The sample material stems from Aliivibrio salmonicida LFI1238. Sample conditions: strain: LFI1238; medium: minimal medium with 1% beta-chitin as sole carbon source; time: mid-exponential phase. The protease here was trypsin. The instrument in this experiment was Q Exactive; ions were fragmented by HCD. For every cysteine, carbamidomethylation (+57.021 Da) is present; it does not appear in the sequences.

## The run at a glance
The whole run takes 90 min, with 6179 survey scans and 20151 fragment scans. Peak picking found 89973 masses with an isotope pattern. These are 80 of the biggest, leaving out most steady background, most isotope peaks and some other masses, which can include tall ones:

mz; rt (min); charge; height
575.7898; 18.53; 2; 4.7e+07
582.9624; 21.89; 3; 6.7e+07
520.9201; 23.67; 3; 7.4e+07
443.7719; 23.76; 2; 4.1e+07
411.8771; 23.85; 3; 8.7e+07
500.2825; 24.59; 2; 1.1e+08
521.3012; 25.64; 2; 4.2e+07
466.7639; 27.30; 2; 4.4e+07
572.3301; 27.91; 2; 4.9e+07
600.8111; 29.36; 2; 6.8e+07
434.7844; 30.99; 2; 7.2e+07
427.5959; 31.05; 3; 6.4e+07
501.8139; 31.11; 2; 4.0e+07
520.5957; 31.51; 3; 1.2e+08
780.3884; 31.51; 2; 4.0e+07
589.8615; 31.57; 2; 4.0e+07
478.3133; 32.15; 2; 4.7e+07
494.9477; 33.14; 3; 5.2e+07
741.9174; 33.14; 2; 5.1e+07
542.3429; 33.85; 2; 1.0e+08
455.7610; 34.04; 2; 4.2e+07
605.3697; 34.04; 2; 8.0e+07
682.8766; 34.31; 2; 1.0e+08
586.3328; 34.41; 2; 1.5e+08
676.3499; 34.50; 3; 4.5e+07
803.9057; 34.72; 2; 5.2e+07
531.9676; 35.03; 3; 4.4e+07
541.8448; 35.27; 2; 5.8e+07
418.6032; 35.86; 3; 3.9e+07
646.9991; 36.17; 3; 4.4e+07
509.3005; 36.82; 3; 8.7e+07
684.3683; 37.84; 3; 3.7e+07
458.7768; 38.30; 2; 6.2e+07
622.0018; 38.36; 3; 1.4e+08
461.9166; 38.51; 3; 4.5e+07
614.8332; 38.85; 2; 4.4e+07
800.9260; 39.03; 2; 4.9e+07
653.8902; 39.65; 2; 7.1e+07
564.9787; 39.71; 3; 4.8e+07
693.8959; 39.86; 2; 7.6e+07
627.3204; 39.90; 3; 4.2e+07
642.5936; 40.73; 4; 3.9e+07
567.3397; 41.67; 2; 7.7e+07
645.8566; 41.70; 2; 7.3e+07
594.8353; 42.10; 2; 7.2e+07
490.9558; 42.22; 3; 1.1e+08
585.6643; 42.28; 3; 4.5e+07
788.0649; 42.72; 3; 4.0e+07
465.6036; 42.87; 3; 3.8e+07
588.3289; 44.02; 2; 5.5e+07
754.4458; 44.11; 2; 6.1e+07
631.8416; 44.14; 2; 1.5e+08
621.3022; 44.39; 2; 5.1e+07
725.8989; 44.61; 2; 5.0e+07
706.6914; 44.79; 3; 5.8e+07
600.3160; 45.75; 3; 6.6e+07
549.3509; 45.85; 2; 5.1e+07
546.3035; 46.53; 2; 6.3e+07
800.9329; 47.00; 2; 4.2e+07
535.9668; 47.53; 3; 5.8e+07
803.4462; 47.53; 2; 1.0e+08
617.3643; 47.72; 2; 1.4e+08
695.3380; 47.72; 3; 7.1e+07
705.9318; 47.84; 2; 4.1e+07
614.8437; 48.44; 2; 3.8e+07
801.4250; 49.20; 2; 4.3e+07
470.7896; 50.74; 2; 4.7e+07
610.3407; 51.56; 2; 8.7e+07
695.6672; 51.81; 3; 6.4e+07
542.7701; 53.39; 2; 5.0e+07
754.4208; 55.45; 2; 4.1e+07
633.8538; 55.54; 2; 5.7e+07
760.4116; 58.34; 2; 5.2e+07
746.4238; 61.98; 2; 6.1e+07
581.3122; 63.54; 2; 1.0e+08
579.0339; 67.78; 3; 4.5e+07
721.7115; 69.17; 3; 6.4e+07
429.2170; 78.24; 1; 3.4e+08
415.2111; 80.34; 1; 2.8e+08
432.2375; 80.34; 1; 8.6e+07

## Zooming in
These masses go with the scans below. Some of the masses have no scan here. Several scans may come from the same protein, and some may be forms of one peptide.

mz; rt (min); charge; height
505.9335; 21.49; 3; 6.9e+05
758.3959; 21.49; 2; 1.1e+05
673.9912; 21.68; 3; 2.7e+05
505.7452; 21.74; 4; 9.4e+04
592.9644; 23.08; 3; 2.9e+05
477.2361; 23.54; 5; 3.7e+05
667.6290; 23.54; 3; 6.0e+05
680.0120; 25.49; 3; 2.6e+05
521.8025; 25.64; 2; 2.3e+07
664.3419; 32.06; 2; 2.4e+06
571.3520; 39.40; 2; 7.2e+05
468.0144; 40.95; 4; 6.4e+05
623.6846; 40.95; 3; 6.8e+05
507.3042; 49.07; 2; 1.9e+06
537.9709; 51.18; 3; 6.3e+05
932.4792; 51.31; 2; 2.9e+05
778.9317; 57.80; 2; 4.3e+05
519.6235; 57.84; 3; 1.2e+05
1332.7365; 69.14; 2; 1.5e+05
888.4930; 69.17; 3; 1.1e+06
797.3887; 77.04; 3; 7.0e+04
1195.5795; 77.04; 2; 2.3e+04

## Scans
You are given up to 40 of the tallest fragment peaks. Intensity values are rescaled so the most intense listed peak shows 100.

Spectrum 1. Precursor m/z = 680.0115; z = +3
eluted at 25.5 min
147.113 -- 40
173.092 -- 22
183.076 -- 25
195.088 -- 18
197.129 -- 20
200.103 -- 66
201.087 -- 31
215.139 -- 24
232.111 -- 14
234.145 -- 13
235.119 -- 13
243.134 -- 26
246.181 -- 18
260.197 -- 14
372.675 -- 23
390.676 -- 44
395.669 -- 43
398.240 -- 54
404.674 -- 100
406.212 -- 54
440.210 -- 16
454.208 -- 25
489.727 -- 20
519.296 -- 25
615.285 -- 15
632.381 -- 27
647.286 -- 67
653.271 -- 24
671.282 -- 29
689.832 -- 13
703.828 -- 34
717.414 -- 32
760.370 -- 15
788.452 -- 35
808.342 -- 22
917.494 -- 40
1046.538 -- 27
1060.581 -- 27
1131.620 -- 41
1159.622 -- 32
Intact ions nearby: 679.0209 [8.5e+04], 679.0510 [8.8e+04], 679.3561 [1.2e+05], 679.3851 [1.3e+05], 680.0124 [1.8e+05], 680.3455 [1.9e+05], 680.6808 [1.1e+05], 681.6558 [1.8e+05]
Match: HGDM(+15.99)LTHVASNNILICVK
Match confidence: 99%
Source protein: Recombination-associated protein RdgC (rdgC, B6EK88)
Interpreted peaks: 147.11 y1 +K, 246.18 y2 +V, 406.21 y3 +C, 519.30 y4 +I, 632.38 y5 +L, 1060.58 y9, 1131.62 y10 +A, 195.09 b2 +HG, 671.28 b6, 808.34 b7 +H, 404.67 b7^2+, 454.21 b8^2+ +V, 489.73 b9^2+ +A, 647.29 b12^2+ +SNN, 703.83 b13^2+ +I, 760.37 b14^2+ +L, 653.27 b6-18, 395.67 b7-18^2+, 197.13 int LT-18, 215.14 int LT

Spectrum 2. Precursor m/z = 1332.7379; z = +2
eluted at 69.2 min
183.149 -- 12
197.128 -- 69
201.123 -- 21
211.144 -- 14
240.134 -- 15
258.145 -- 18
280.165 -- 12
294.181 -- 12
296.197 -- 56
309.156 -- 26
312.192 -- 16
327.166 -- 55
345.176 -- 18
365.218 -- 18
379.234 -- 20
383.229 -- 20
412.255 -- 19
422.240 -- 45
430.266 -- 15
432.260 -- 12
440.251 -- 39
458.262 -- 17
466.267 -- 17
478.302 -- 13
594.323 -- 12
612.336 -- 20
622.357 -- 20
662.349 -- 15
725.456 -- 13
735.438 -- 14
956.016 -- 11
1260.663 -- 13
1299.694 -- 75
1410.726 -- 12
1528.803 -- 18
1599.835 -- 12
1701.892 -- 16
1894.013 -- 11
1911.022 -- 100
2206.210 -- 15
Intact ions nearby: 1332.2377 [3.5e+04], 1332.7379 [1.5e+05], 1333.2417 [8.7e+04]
Match: SIGSLPVVPLTATQPIENALTEWVK via the M+1 peak
Match confidence: 90%
Source protein: Recombination-associated protein RdgC (rdgC, B6EK88)
Interpreted peaks: 432.26 y3 +WVK, 662.35 y5 +TE, 1299.69 y11, 1528.80 y13 +TQ, 1599.84 y14 +A, 1911.02 y17 +PLT, 956.02 y17^2+, 2206.21 y20 +PVV, 201.12 b2 +SI, 258.15 b3 +G, 345.18 b4 +S, 458.26 b5 +L, 1410.73 y12-17, 240.13 b3-18, 327.17 b4-18, 440.25 b5-18, 735.44 b8-18, 430.27 a5, 183.15 int LP-28, 197.13 int PV, 211.14 int LP, 294.18 int PLT-18, 296.20 int PVV, 312.19 int PLT, 383.23 int PLTA, 612.34 int PLTATQ

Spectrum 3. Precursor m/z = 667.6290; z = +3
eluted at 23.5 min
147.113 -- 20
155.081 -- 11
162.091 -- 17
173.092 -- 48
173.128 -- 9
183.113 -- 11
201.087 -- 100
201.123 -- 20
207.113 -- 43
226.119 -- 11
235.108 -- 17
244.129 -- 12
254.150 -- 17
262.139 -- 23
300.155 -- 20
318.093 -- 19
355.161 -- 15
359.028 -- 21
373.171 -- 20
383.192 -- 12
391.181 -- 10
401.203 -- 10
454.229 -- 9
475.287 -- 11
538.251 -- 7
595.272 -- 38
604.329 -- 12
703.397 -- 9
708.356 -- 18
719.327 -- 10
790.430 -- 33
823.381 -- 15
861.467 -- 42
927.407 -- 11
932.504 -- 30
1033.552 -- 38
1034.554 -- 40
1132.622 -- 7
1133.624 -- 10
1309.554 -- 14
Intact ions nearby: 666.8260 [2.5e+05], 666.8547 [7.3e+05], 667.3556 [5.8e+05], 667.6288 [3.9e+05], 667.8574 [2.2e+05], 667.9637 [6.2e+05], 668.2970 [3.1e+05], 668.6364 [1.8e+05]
Match: FSDDVKDQNEDIGFEDK
Match confidence: 99%
Source protein: Recombination-associated protein RdgC (rdgC, B6EK88)
Interpreted peaks: 147.11 y1 +K, 262.14 y2 +D, 391.18 y3 +E, 538.25 y4 +F, 595.27 y5 +G, 708.36 y6 +I, 823.38 y7 +D, 1309.55 y11, 719.33 y12^2+ +K, 927.41 y16^2+, 235.11 b2 +FS, 244.13 y2-18, 373.17 y3-18, 207.11 a2, 318.09 int SDD
Looks chimeric with: AEVTAASVENTIK, 2+, precursor 666.85. Ions: 201.09 b2, 300.16 b3, 401.20 b4, 475.29 y4, 604.33 y5, 703.40 y6, 790.43 y7, 861.47 y8, 932.50 y9, 1033.55 y10, 1132.62 y11

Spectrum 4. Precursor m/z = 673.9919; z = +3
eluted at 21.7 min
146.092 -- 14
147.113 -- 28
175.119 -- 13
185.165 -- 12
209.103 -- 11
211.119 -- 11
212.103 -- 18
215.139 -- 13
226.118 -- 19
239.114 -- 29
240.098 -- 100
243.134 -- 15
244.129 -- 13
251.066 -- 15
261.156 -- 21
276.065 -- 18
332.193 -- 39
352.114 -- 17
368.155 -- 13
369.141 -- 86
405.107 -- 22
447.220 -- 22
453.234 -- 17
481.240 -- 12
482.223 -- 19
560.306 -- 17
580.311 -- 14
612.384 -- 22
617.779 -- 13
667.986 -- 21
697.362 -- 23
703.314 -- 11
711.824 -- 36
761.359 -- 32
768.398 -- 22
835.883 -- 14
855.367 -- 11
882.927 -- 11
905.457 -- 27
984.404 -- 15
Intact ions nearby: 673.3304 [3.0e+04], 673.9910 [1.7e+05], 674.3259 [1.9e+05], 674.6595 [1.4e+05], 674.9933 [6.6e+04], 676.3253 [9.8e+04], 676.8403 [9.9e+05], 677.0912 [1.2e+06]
Match: QQELVCDEIHAHIDANK
Match confidence: 99%
Source protein: Recombination-associated protein RdgC (rdgC, B6EK88)
Interpreted peaks: 147.11 y1 +K, 261.16 y2 +N, 332.19 y3 +A, 447.22 y4 +D, 560.31 y5 +I, 697.36 y6 +H, 768.40 y7 +A, 905.46 y8 +H, 453.23 y8^2+, 711.82 y12^2+, 761.36 y13^2+ +V, 244.13 y2-17, 703.31 y12-17^2+, 239.11 b2-18, 240.10 b2-17, 368.16 b3-18, 369.14 b3-17, 481.24 b4-18, 482.22 b4-17, 580.31 b5-18, 855.37 b7-18, 984.40 b8-18, 617.78 b10-18^2+, 835.88 b14-18^2+, 667.99 precursor-18^3+, 209.10 int HA, 215.14 int EL-28, 243.13 int EL, 276.07 int CD, 405.11 int CDE

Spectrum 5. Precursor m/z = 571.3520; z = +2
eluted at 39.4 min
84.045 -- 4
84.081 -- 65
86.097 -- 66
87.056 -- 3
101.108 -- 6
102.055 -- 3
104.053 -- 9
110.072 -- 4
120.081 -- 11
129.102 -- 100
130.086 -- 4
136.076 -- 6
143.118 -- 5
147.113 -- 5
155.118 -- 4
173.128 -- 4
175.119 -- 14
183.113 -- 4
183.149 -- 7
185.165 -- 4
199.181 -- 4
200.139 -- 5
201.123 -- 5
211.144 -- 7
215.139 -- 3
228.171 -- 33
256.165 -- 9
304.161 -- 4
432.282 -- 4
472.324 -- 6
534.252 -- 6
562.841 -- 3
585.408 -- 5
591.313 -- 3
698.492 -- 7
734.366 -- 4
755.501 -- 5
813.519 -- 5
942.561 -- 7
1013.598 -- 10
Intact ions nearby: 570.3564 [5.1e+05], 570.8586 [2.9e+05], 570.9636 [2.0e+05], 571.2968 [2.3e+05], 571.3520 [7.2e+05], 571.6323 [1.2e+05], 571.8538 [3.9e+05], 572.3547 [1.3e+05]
Match: KAEDLLALLR
Match confidence: 99%
Source protein: Recombination-associated protein RdgC (rdgC, B6EK88)
Interpreted peaks: 175.12 y1 +R, 472.32 y4 +ALL, 585.41 y5 +L, 698.49 y6 +L, 813.52 y7 +D, 942.56 y8 +E, 1013.60 y9 +A, 200.14 b2 +KA, 183.11 b2-17, 101.11 a1, 562.84 precursor-17^2+, 84.05 imm. E-18, 84.08 imm. K-17, 86.10 imm. L/I, 102.06 imm. E

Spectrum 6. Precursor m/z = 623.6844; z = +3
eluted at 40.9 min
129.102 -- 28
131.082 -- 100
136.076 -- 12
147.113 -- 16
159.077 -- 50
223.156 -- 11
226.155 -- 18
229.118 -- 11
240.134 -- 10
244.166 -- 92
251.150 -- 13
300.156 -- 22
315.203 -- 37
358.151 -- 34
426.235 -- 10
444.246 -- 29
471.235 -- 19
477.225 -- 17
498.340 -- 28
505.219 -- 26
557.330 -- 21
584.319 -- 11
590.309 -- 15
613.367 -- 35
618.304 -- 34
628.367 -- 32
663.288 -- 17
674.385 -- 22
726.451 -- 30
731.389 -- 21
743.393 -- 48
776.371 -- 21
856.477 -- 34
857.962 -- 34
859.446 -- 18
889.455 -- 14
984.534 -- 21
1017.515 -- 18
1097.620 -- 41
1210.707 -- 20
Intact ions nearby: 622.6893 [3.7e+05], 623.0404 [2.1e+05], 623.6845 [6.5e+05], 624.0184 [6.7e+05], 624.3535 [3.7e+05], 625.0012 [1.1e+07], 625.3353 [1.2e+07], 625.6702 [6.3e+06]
Match: EKDSIKDDIVIDLLPR
Match confidence: 60%
Source protein: Recombination-associated protein RdgC (rdgC, B6EK88), if the peptide is right
Interpreted peaks: 498.34 y4, 613.37 y5 +D, 726.45 y6 +I, 240.13 b2-18

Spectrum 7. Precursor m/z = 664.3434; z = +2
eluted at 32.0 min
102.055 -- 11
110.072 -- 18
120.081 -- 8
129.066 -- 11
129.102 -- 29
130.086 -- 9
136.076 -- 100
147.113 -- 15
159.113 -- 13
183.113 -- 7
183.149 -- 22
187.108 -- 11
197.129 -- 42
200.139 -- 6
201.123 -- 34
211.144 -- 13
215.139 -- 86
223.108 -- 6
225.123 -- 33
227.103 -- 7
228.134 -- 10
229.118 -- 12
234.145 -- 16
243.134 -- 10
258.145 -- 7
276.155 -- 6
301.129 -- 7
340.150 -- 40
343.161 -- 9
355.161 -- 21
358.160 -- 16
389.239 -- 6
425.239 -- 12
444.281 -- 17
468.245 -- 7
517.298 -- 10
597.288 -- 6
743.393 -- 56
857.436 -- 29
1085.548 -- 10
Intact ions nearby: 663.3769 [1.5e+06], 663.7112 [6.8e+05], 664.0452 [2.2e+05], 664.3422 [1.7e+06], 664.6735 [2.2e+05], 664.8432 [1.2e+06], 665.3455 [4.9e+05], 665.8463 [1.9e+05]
Match: EIDINPEQLEK
Match confidence: 99%
Source protein: Recombination-associated protein RdgC (rdgC, B6EK88)
Interpreted peaks: 147.11 y1 +K, 276.16 y2 +E, 389.24 y3 +L, 517.30 y4 +Q, 743.39 y6 +PE, 857.44 y7 +N, 1085.55 y9 +DI, 243.13 b2 +EI, 358.16 b3 +D, 129.10 y1-18, 130.09 y1-17, 258.15 y2-18, 225.12 b2-18, 340.15 b3-18, 102.06 a1, 215.14 a2, 200.14 int IN-28, 201.12 int ID-28, 227.10 int PE, 228.13 int IN, 229.12 int ID, 343.16 int DIN, 355.16 int PEQ, 468.25 int PEQL, 597.29 int PEQLE

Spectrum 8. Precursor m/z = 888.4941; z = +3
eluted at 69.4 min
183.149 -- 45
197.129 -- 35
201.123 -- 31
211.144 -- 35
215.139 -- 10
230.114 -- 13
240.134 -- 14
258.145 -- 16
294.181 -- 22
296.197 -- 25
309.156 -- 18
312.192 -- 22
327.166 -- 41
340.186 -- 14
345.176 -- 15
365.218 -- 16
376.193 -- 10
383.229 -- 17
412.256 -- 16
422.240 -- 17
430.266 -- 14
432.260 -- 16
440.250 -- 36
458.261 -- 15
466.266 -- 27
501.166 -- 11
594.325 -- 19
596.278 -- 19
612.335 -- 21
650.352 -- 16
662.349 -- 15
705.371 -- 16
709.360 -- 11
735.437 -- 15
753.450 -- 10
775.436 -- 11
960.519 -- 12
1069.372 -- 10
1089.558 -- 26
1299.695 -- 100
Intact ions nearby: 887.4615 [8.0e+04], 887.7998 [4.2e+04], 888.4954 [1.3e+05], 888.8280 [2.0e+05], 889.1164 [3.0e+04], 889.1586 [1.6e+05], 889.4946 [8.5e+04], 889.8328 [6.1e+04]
Match: SIGSLPVVPLTATQPIENALTEWVK
Match confidence: 90%
Source protein: Recombination-associated protein RdgC (rdgC, B6EK88)
Interpreted peaks: 432.26 y3 +WVK, 662.35 y5 +TE, 775.44 y6 +L, 960.52 y8 +NA, 1089.56 y9 +E, 1299.70 y11 +PI, 650.35 y11^2+, 201.12 b2 +SI, 258.15 b3 +G, 345.18 b4 +S, 458.26 b5 +L, 753.45 b8 +PVV, 705.37 y12-18^2+, 240.13 b3-18, 327.17 b4-18, 440.25 b5-18, 735.44 b8-18, 430.27 a5, 183.15 int LP-28, 197.13 int PV, 211.14 int LP, 215.14 int LT, 230.11 int TQ, 294.18 int PLT-18, 296.20 int PVV, 312.19 int PLT, 340.19 int PIE, 383.23 int PLTA, 612.34 int PLTATQ

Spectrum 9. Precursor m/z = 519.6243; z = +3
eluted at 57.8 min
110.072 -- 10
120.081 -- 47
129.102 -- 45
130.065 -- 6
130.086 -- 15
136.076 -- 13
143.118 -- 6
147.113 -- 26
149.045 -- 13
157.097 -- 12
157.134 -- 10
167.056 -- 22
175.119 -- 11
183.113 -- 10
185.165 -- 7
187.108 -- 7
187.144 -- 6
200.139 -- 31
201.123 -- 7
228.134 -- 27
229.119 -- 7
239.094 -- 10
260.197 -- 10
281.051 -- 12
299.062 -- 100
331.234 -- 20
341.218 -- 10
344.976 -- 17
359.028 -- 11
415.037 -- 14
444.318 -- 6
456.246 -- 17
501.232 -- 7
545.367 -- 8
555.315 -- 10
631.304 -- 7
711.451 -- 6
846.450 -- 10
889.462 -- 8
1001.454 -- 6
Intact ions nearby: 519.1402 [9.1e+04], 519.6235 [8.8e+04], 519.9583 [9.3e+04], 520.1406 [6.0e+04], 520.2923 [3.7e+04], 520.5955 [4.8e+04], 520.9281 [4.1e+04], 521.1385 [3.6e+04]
Match: NLLDVLDNDTIALK
Match confidence: 99%
Source protein: Transposase (VSAL_I3043, B6EHE8)
Interpreted peaks: 147.11 y1 +K, 260.20 y2 +L, 331.23 y3 +A, 444.32 y4 +I, 545.37 y5 +T, 889.46 y8 +DND, 228.13 b2 +NL, 341.22 b3 +L, 456.25 b4 +D, 555.32 b5 +V, 129.10 y1-18, 130.09 y1-17, 200.14 a2

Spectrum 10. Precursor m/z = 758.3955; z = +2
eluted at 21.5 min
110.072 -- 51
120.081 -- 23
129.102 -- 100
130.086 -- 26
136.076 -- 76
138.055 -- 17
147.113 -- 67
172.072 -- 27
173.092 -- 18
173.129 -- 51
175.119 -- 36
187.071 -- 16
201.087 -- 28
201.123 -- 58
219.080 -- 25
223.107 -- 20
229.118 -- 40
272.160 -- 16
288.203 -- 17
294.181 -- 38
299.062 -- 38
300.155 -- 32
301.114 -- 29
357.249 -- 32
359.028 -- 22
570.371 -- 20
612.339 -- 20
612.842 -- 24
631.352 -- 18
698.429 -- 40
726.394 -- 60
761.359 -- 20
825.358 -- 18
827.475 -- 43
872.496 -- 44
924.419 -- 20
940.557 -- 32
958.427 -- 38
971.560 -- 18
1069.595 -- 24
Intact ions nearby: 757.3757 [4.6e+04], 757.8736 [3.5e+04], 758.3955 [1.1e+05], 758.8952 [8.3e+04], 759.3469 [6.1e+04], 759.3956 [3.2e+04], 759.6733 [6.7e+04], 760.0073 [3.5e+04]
Match: IDAM(+15.99)ELEQGRPLK
Match confidence: 99%
Source protein: Recombination-associated protein RdgC (rdgC, B6EK88)
Interpreted peaks: 147.11 y1 +K, 357.25 y3 +PL, 570.37 y5 +GR, 698.43 y6 +Q, 827.48 y7 +E, 940.56 y8 +L, 1069.60 y9 +E, 229.12 b2 +ID, 300.16 b3 +A, 129.10 y1-18, 130.09 y1-17, 201.12 a2, 272.16 a3, 726.39 precursor-64^2+

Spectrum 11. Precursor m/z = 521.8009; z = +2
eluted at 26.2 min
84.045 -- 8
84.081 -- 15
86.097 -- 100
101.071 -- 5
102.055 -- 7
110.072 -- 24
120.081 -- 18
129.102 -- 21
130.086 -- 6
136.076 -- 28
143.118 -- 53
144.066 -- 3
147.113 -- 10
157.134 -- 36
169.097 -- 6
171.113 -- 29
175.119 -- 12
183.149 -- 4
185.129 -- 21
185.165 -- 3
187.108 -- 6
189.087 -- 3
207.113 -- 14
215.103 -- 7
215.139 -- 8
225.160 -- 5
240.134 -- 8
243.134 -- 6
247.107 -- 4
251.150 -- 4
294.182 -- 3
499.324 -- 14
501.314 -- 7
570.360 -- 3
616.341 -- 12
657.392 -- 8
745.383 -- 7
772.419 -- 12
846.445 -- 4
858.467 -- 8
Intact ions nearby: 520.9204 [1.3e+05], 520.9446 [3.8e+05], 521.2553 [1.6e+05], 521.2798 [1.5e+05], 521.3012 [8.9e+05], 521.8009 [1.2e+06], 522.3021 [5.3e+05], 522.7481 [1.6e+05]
Match: AILEDGGVIR
Match confidence: 90%
Runners-up: GLVDSAPAALK via the M+1 peak (5%)
The evidence is split between these peptides.
Source protein: Recombination-associated protein RdgC (rdgC, B6EK88)
Interpreted peaks for the first candidate: 175.12 y1 +R, 501.31 y5, 616.34 y6 +D, 745.38 y7 +E, 858.47 y8 +L, 185.13 b2 +AI, 157.13 a2, 84.05 imm. E-18, 86.10 imm. L/I, 102.06 imm. E

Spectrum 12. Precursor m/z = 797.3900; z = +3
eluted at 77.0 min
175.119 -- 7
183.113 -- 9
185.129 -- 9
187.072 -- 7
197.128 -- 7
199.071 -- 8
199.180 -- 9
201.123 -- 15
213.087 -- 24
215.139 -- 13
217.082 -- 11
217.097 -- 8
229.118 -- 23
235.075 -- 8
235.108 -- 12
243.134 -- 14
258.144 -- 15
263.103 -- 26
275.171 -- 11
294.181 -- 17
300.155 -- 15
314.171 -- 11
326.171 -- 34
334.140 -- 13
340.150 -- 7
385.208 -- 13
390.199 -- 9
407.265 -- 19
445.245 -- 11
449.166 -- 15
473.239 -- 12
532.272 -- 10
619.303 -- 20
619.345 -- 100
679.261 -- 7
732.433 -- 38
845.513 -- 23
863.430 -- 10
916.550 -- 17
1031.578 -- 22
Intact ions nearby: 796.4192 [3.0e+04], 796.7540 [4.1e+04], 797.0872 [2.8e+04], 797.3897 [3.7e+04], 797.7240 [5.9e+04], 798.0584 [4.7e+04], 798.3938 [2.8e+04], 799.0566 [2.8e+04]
Match: FDADFSLM(+15.99)SSELDALLPDLFK
Match confidence: 99%
Source protein: Recombination-associated protein RdgC (rdgC, B6EK88)
Interpreted peaks: 294.18 y2 +FK, 407.27 y3 +L, 619.35 y5 +PD, 732.43 y6 +L, 845.51 y7 +L, 916.55 y8 +A, 1031.58 y9 +D, 263.10 b2 +FD, 334.14 b3 +A, 449.17 b4 +D, 235.11 a2, 183.11 int SL-18, 185.13 int AL, 187.07 int DA, 199.07 int SE-18, 201.12 int SL, 213.09 int PD, 217.08 int SE, 229.12 int LD, 235.08 int M(+15.99)S, 300.16 int LDA, 326.17 int LPD, 473.24 int PDLF
Looks chimeric with: LEAAIQLIDTVEVEMLSAADQK, 3+, precursor 796.42. Ions: 243.13 b2, 275.17 y2, 314.17 b3, 385.21 b4, 390.20 y3, 532.27 y5, 619.30 y6, 863.43 y8

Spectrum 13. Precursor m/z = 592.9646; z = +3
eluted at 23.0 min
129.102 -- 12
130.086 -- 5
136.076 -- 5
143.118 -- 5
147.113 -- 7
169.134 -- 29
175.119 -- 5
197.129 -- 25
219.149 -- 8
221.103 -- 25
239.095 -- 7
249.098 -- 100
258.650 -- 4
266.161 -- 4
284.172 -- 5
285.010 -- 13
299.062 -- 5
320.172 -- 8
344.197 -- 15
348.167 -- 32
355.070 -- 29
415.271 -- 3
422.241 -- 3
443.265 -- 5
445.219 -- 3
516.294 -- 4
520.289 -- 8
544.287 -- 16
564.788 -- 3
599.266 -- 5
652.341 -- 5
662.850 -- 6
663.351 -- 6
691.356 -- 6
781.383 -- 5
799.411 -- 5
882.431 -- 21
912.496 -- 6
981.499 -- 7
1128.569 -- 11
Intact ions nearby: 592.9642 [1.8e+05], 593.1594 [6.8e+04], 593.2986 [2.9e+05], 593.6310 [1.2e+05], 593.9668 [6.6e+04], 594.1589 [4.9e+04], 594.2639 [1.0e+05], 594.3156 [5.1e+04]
Match: no confident match

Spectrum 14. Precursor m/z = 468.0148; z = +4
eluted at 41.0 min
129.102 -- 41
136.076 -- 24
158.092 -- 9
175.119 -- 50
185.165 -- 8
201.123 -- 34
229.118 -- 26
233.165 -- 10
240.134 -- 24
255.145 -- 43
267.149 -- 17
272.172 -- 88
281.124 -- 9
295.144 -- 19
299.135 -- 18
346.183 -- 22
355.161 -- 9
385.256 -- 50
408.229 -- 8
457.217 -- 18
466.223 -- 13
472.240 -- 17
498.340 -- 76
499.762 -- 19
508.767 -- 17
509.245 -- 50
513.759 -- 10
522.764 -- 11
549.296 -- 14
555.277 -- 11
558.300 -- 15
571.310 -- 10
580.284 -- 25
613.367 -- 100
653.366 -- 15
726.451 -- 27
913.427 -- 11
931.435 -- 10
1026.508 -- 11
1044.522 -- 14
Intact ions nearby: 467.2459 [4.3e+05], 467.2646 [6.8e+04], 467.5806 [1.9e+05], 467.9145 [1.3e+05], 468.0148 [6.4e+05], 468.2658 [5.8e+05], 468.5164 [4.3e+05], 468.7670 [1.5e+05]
Match: EKDSIKDDIVIDLLPR
Match confidence: 99%
Source protein: Recombination-associated protein RdgC (rdgC, B6EK88)
Interpreted peaks: 175.12 y1 +R, 272.17 y2 +P, 385.26 y3 +L, 498.34 y4 +L, 613.37 y5 +D, 726.45 y6 +I, 931.44 b8, 466.22 b8^2+, 1044.52 b9 +I, 522.76 b9^2+, 158.09 y1-17, 255.15 y2-17, 240.13 b2-18, 355.16 b3-18, 555.28 b5-18, 913.43 b8-18, 457.22 b8-18^2+, 1026.51 b9-18, 513.76 b9-18^2+, 201.12 int SI, 229.12 int DI, 472.24 int IKDD
Looks chimeric with: FFIPSNLAYGNR, 3+, precursor 466.91. Ions: 295.14 b2, 346.18 y3, 408.23 b3, 509.25 y4, 580.28 y5

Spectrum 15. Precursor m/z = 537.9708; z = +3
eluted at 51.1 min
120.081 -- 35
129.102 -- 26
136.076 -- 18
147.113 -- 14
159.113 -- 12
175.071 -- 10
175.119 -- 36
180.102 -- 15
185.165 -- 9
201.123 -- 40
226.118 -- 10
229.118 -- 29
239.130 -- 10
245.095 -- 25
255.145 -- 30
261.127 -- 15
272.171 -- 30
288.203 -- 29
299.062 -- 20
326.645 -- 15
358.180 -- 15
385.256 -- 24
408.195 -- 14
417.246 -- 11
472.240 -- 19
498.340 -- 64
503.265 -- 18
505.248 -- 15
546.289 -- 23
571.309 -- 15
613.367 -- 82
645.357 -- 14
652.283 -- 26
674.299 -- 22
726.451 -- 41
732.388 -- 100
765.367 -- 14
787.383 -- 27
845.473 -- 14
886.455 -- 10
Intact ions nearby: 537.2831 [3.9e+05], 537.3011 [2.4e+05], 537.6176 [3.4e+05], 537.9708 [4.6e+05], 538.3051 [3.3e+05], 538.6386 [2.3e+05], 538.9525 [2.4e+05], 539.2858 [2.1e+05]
Against scan 14, this peptide measures about 257.14 Da lighter. Shared peaks include scan 14's y1, y2, y3, y4, y5 and y6. Shifted by that mass: that scan's b8 to 674.30 (b6 here), b9 to 787.38 (b7 here).
Match: DSIKDDIVIDLLPR
Match confidence: 98%
Source protein: Recombination-associated protein RdgC (rdgC, B6EK88)
Interpreted peaks: 175.12 y1 +R, 272.17 y2 +P, 385.26 y3 +L, 498.34 y4 +L, 613.37 y5 +D, 726.45 y6 +I, 674.30 b6, 787.38 b7 +I, 886.46 b8 +V, 255.15 y2-17, 175.07 a2, 472.24 int IKDD
Looks chimeric with: IM(+15.99)FPM(+15.99)IISVEEIR, 3+, precursor 537.28. Ions: 261.13 b2, 288.20 y2, 408.20 b3, 417.25 y3, 505.25 b4, 546.29 y4, 645.36 y5, 652.28 b5, 732.39 y6, 765.37 b6, 845.47 y7

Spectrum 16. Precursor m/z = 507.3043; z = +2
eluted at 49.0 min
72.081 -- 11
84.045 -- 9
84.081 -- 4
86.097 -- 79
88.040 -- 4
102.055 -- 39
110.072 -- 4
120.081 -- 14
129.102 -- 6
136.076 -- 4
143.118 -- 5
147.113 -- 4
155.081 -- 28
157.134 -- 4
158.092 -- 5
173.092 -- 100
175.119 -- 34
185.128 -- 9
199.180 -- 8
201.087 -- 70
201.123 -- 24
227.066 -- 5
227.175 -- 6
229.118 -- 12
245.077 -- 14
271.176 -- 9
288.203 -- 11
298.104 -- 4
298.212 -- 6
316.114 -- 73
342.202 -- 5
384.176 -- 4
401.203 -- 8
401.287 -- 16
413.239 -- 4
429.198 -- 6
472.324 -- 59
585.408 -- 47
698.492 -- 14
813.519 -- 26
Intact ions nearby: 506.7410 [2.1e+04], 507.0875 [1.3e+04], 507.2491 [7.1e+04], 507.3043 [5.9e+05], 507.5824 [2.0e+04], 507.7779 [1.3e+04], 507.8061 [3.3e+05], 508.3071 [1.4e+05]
Compared with scan 5, this peptide measures about 128.10 Da lighter. The peaks in common include scan 5's y1, y4, y5, y6 and y7.
Match: AEDLLALLR
Match confidence: 99%
Source protein: Recombination-associated protein RdgC (rdgC, B6EK88)
Interpreted peaks: 175.12 y1 +R, 288.20 y2 +L, 401.29 y3 +L, 472.32 y4 +A, 585.41 y5 +L, 698.49 y6 +L, 813.52 y7 +D, 201.09 b2 +AE, 316.11 b3 +D, 429.20 b4 +L, 158.09 y1-17, 271.18 y2-17, 298.10 b3-18, 173.09 a2, 401.20 a4, 157.13 int LA-28, 185.13 int LA, 199.18 int LL-28, 201.12 int DL-28, 227.07 int ED-18, 227.18 int LL, 229.12 int DL, 245.08 int ED, 298.21 int LLA, 342.20 int DLL, 413.24 int DLLA, 84.05 imm. E-18, 86.10 imm. L/I, 88.04 imm. D, 102.06 imm. E

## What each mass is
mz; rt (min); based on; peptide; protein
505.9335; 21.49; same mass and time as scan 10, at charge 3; IDAM(+15.99)ELEQGRPLK; rdgC
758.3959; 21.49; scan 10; IDAM(+15.99)ELEQGRPLK; rdgC
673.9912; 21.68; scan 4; QQELVCDEIHAHIDANK; rdgC
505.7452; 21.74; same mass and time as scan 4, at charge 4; QQELVCDEIHAHIDANK; rdgC
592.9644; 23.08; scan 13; unknown; -
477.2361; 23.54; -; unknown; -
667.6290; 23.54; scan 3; FSDDVKDQNEDIGFEDK; rdgC
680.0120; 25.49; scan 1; HGDM(+15.99)LTHVASNNILICVK; rdgC
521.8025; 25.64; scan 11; AILEDGGVIR; rdgC
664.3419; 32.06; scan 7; EIDINPEQLEK; rdgC
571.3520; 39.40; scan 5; KAEDLLALLR; rdgC
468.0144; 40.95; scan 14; EKDSIKDDIVIDLLPR; rdgC
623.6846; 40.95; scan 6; EKDSIKDDIVIDLLPR (uncertain); rdgC, if the peptide is right
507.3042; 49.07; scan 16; AEDLLALLR; rdgC
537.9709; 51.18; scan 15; DSIKDDIVIDLLPR; rdgC
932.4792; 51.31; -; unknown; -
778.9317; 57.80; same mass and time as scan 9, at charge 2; NLLDVLDNDTIALK; Transposase (B6EHE8)
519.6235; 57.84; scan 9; NLLDVLDNDTIALK; Transposase (B6EHE8)
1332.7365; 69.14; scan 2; SIGSLPVVPLTATQPIENALTEWVK via the M+1 peak; rdgC
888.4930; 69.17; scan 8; SIGSLPVVPLTATQPIENALTEWVK; rdgC
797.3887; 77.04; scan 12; FDADFSLM(+15.99)SSELDALLPDLFK; rdgC
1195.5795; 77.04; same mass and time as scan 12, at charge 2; FDADFSLM(+15.99)SSELDALLPDLFK; rdgC

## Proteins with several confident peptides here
- Scans 1, 2, 3, 4, 5, 7, 8, 10, 11, 12, 14, 15 and 16: 12 peptides of Recombination-associated protein RdgC (rdgC, B6EK88). These scans cover residues 15-25, 52-69, 88-100, 103-118, 146-155, 157-181, 199-208, 211-227, 255-271 and 275-295 of its 304 residues. Scan 6 may belong here too.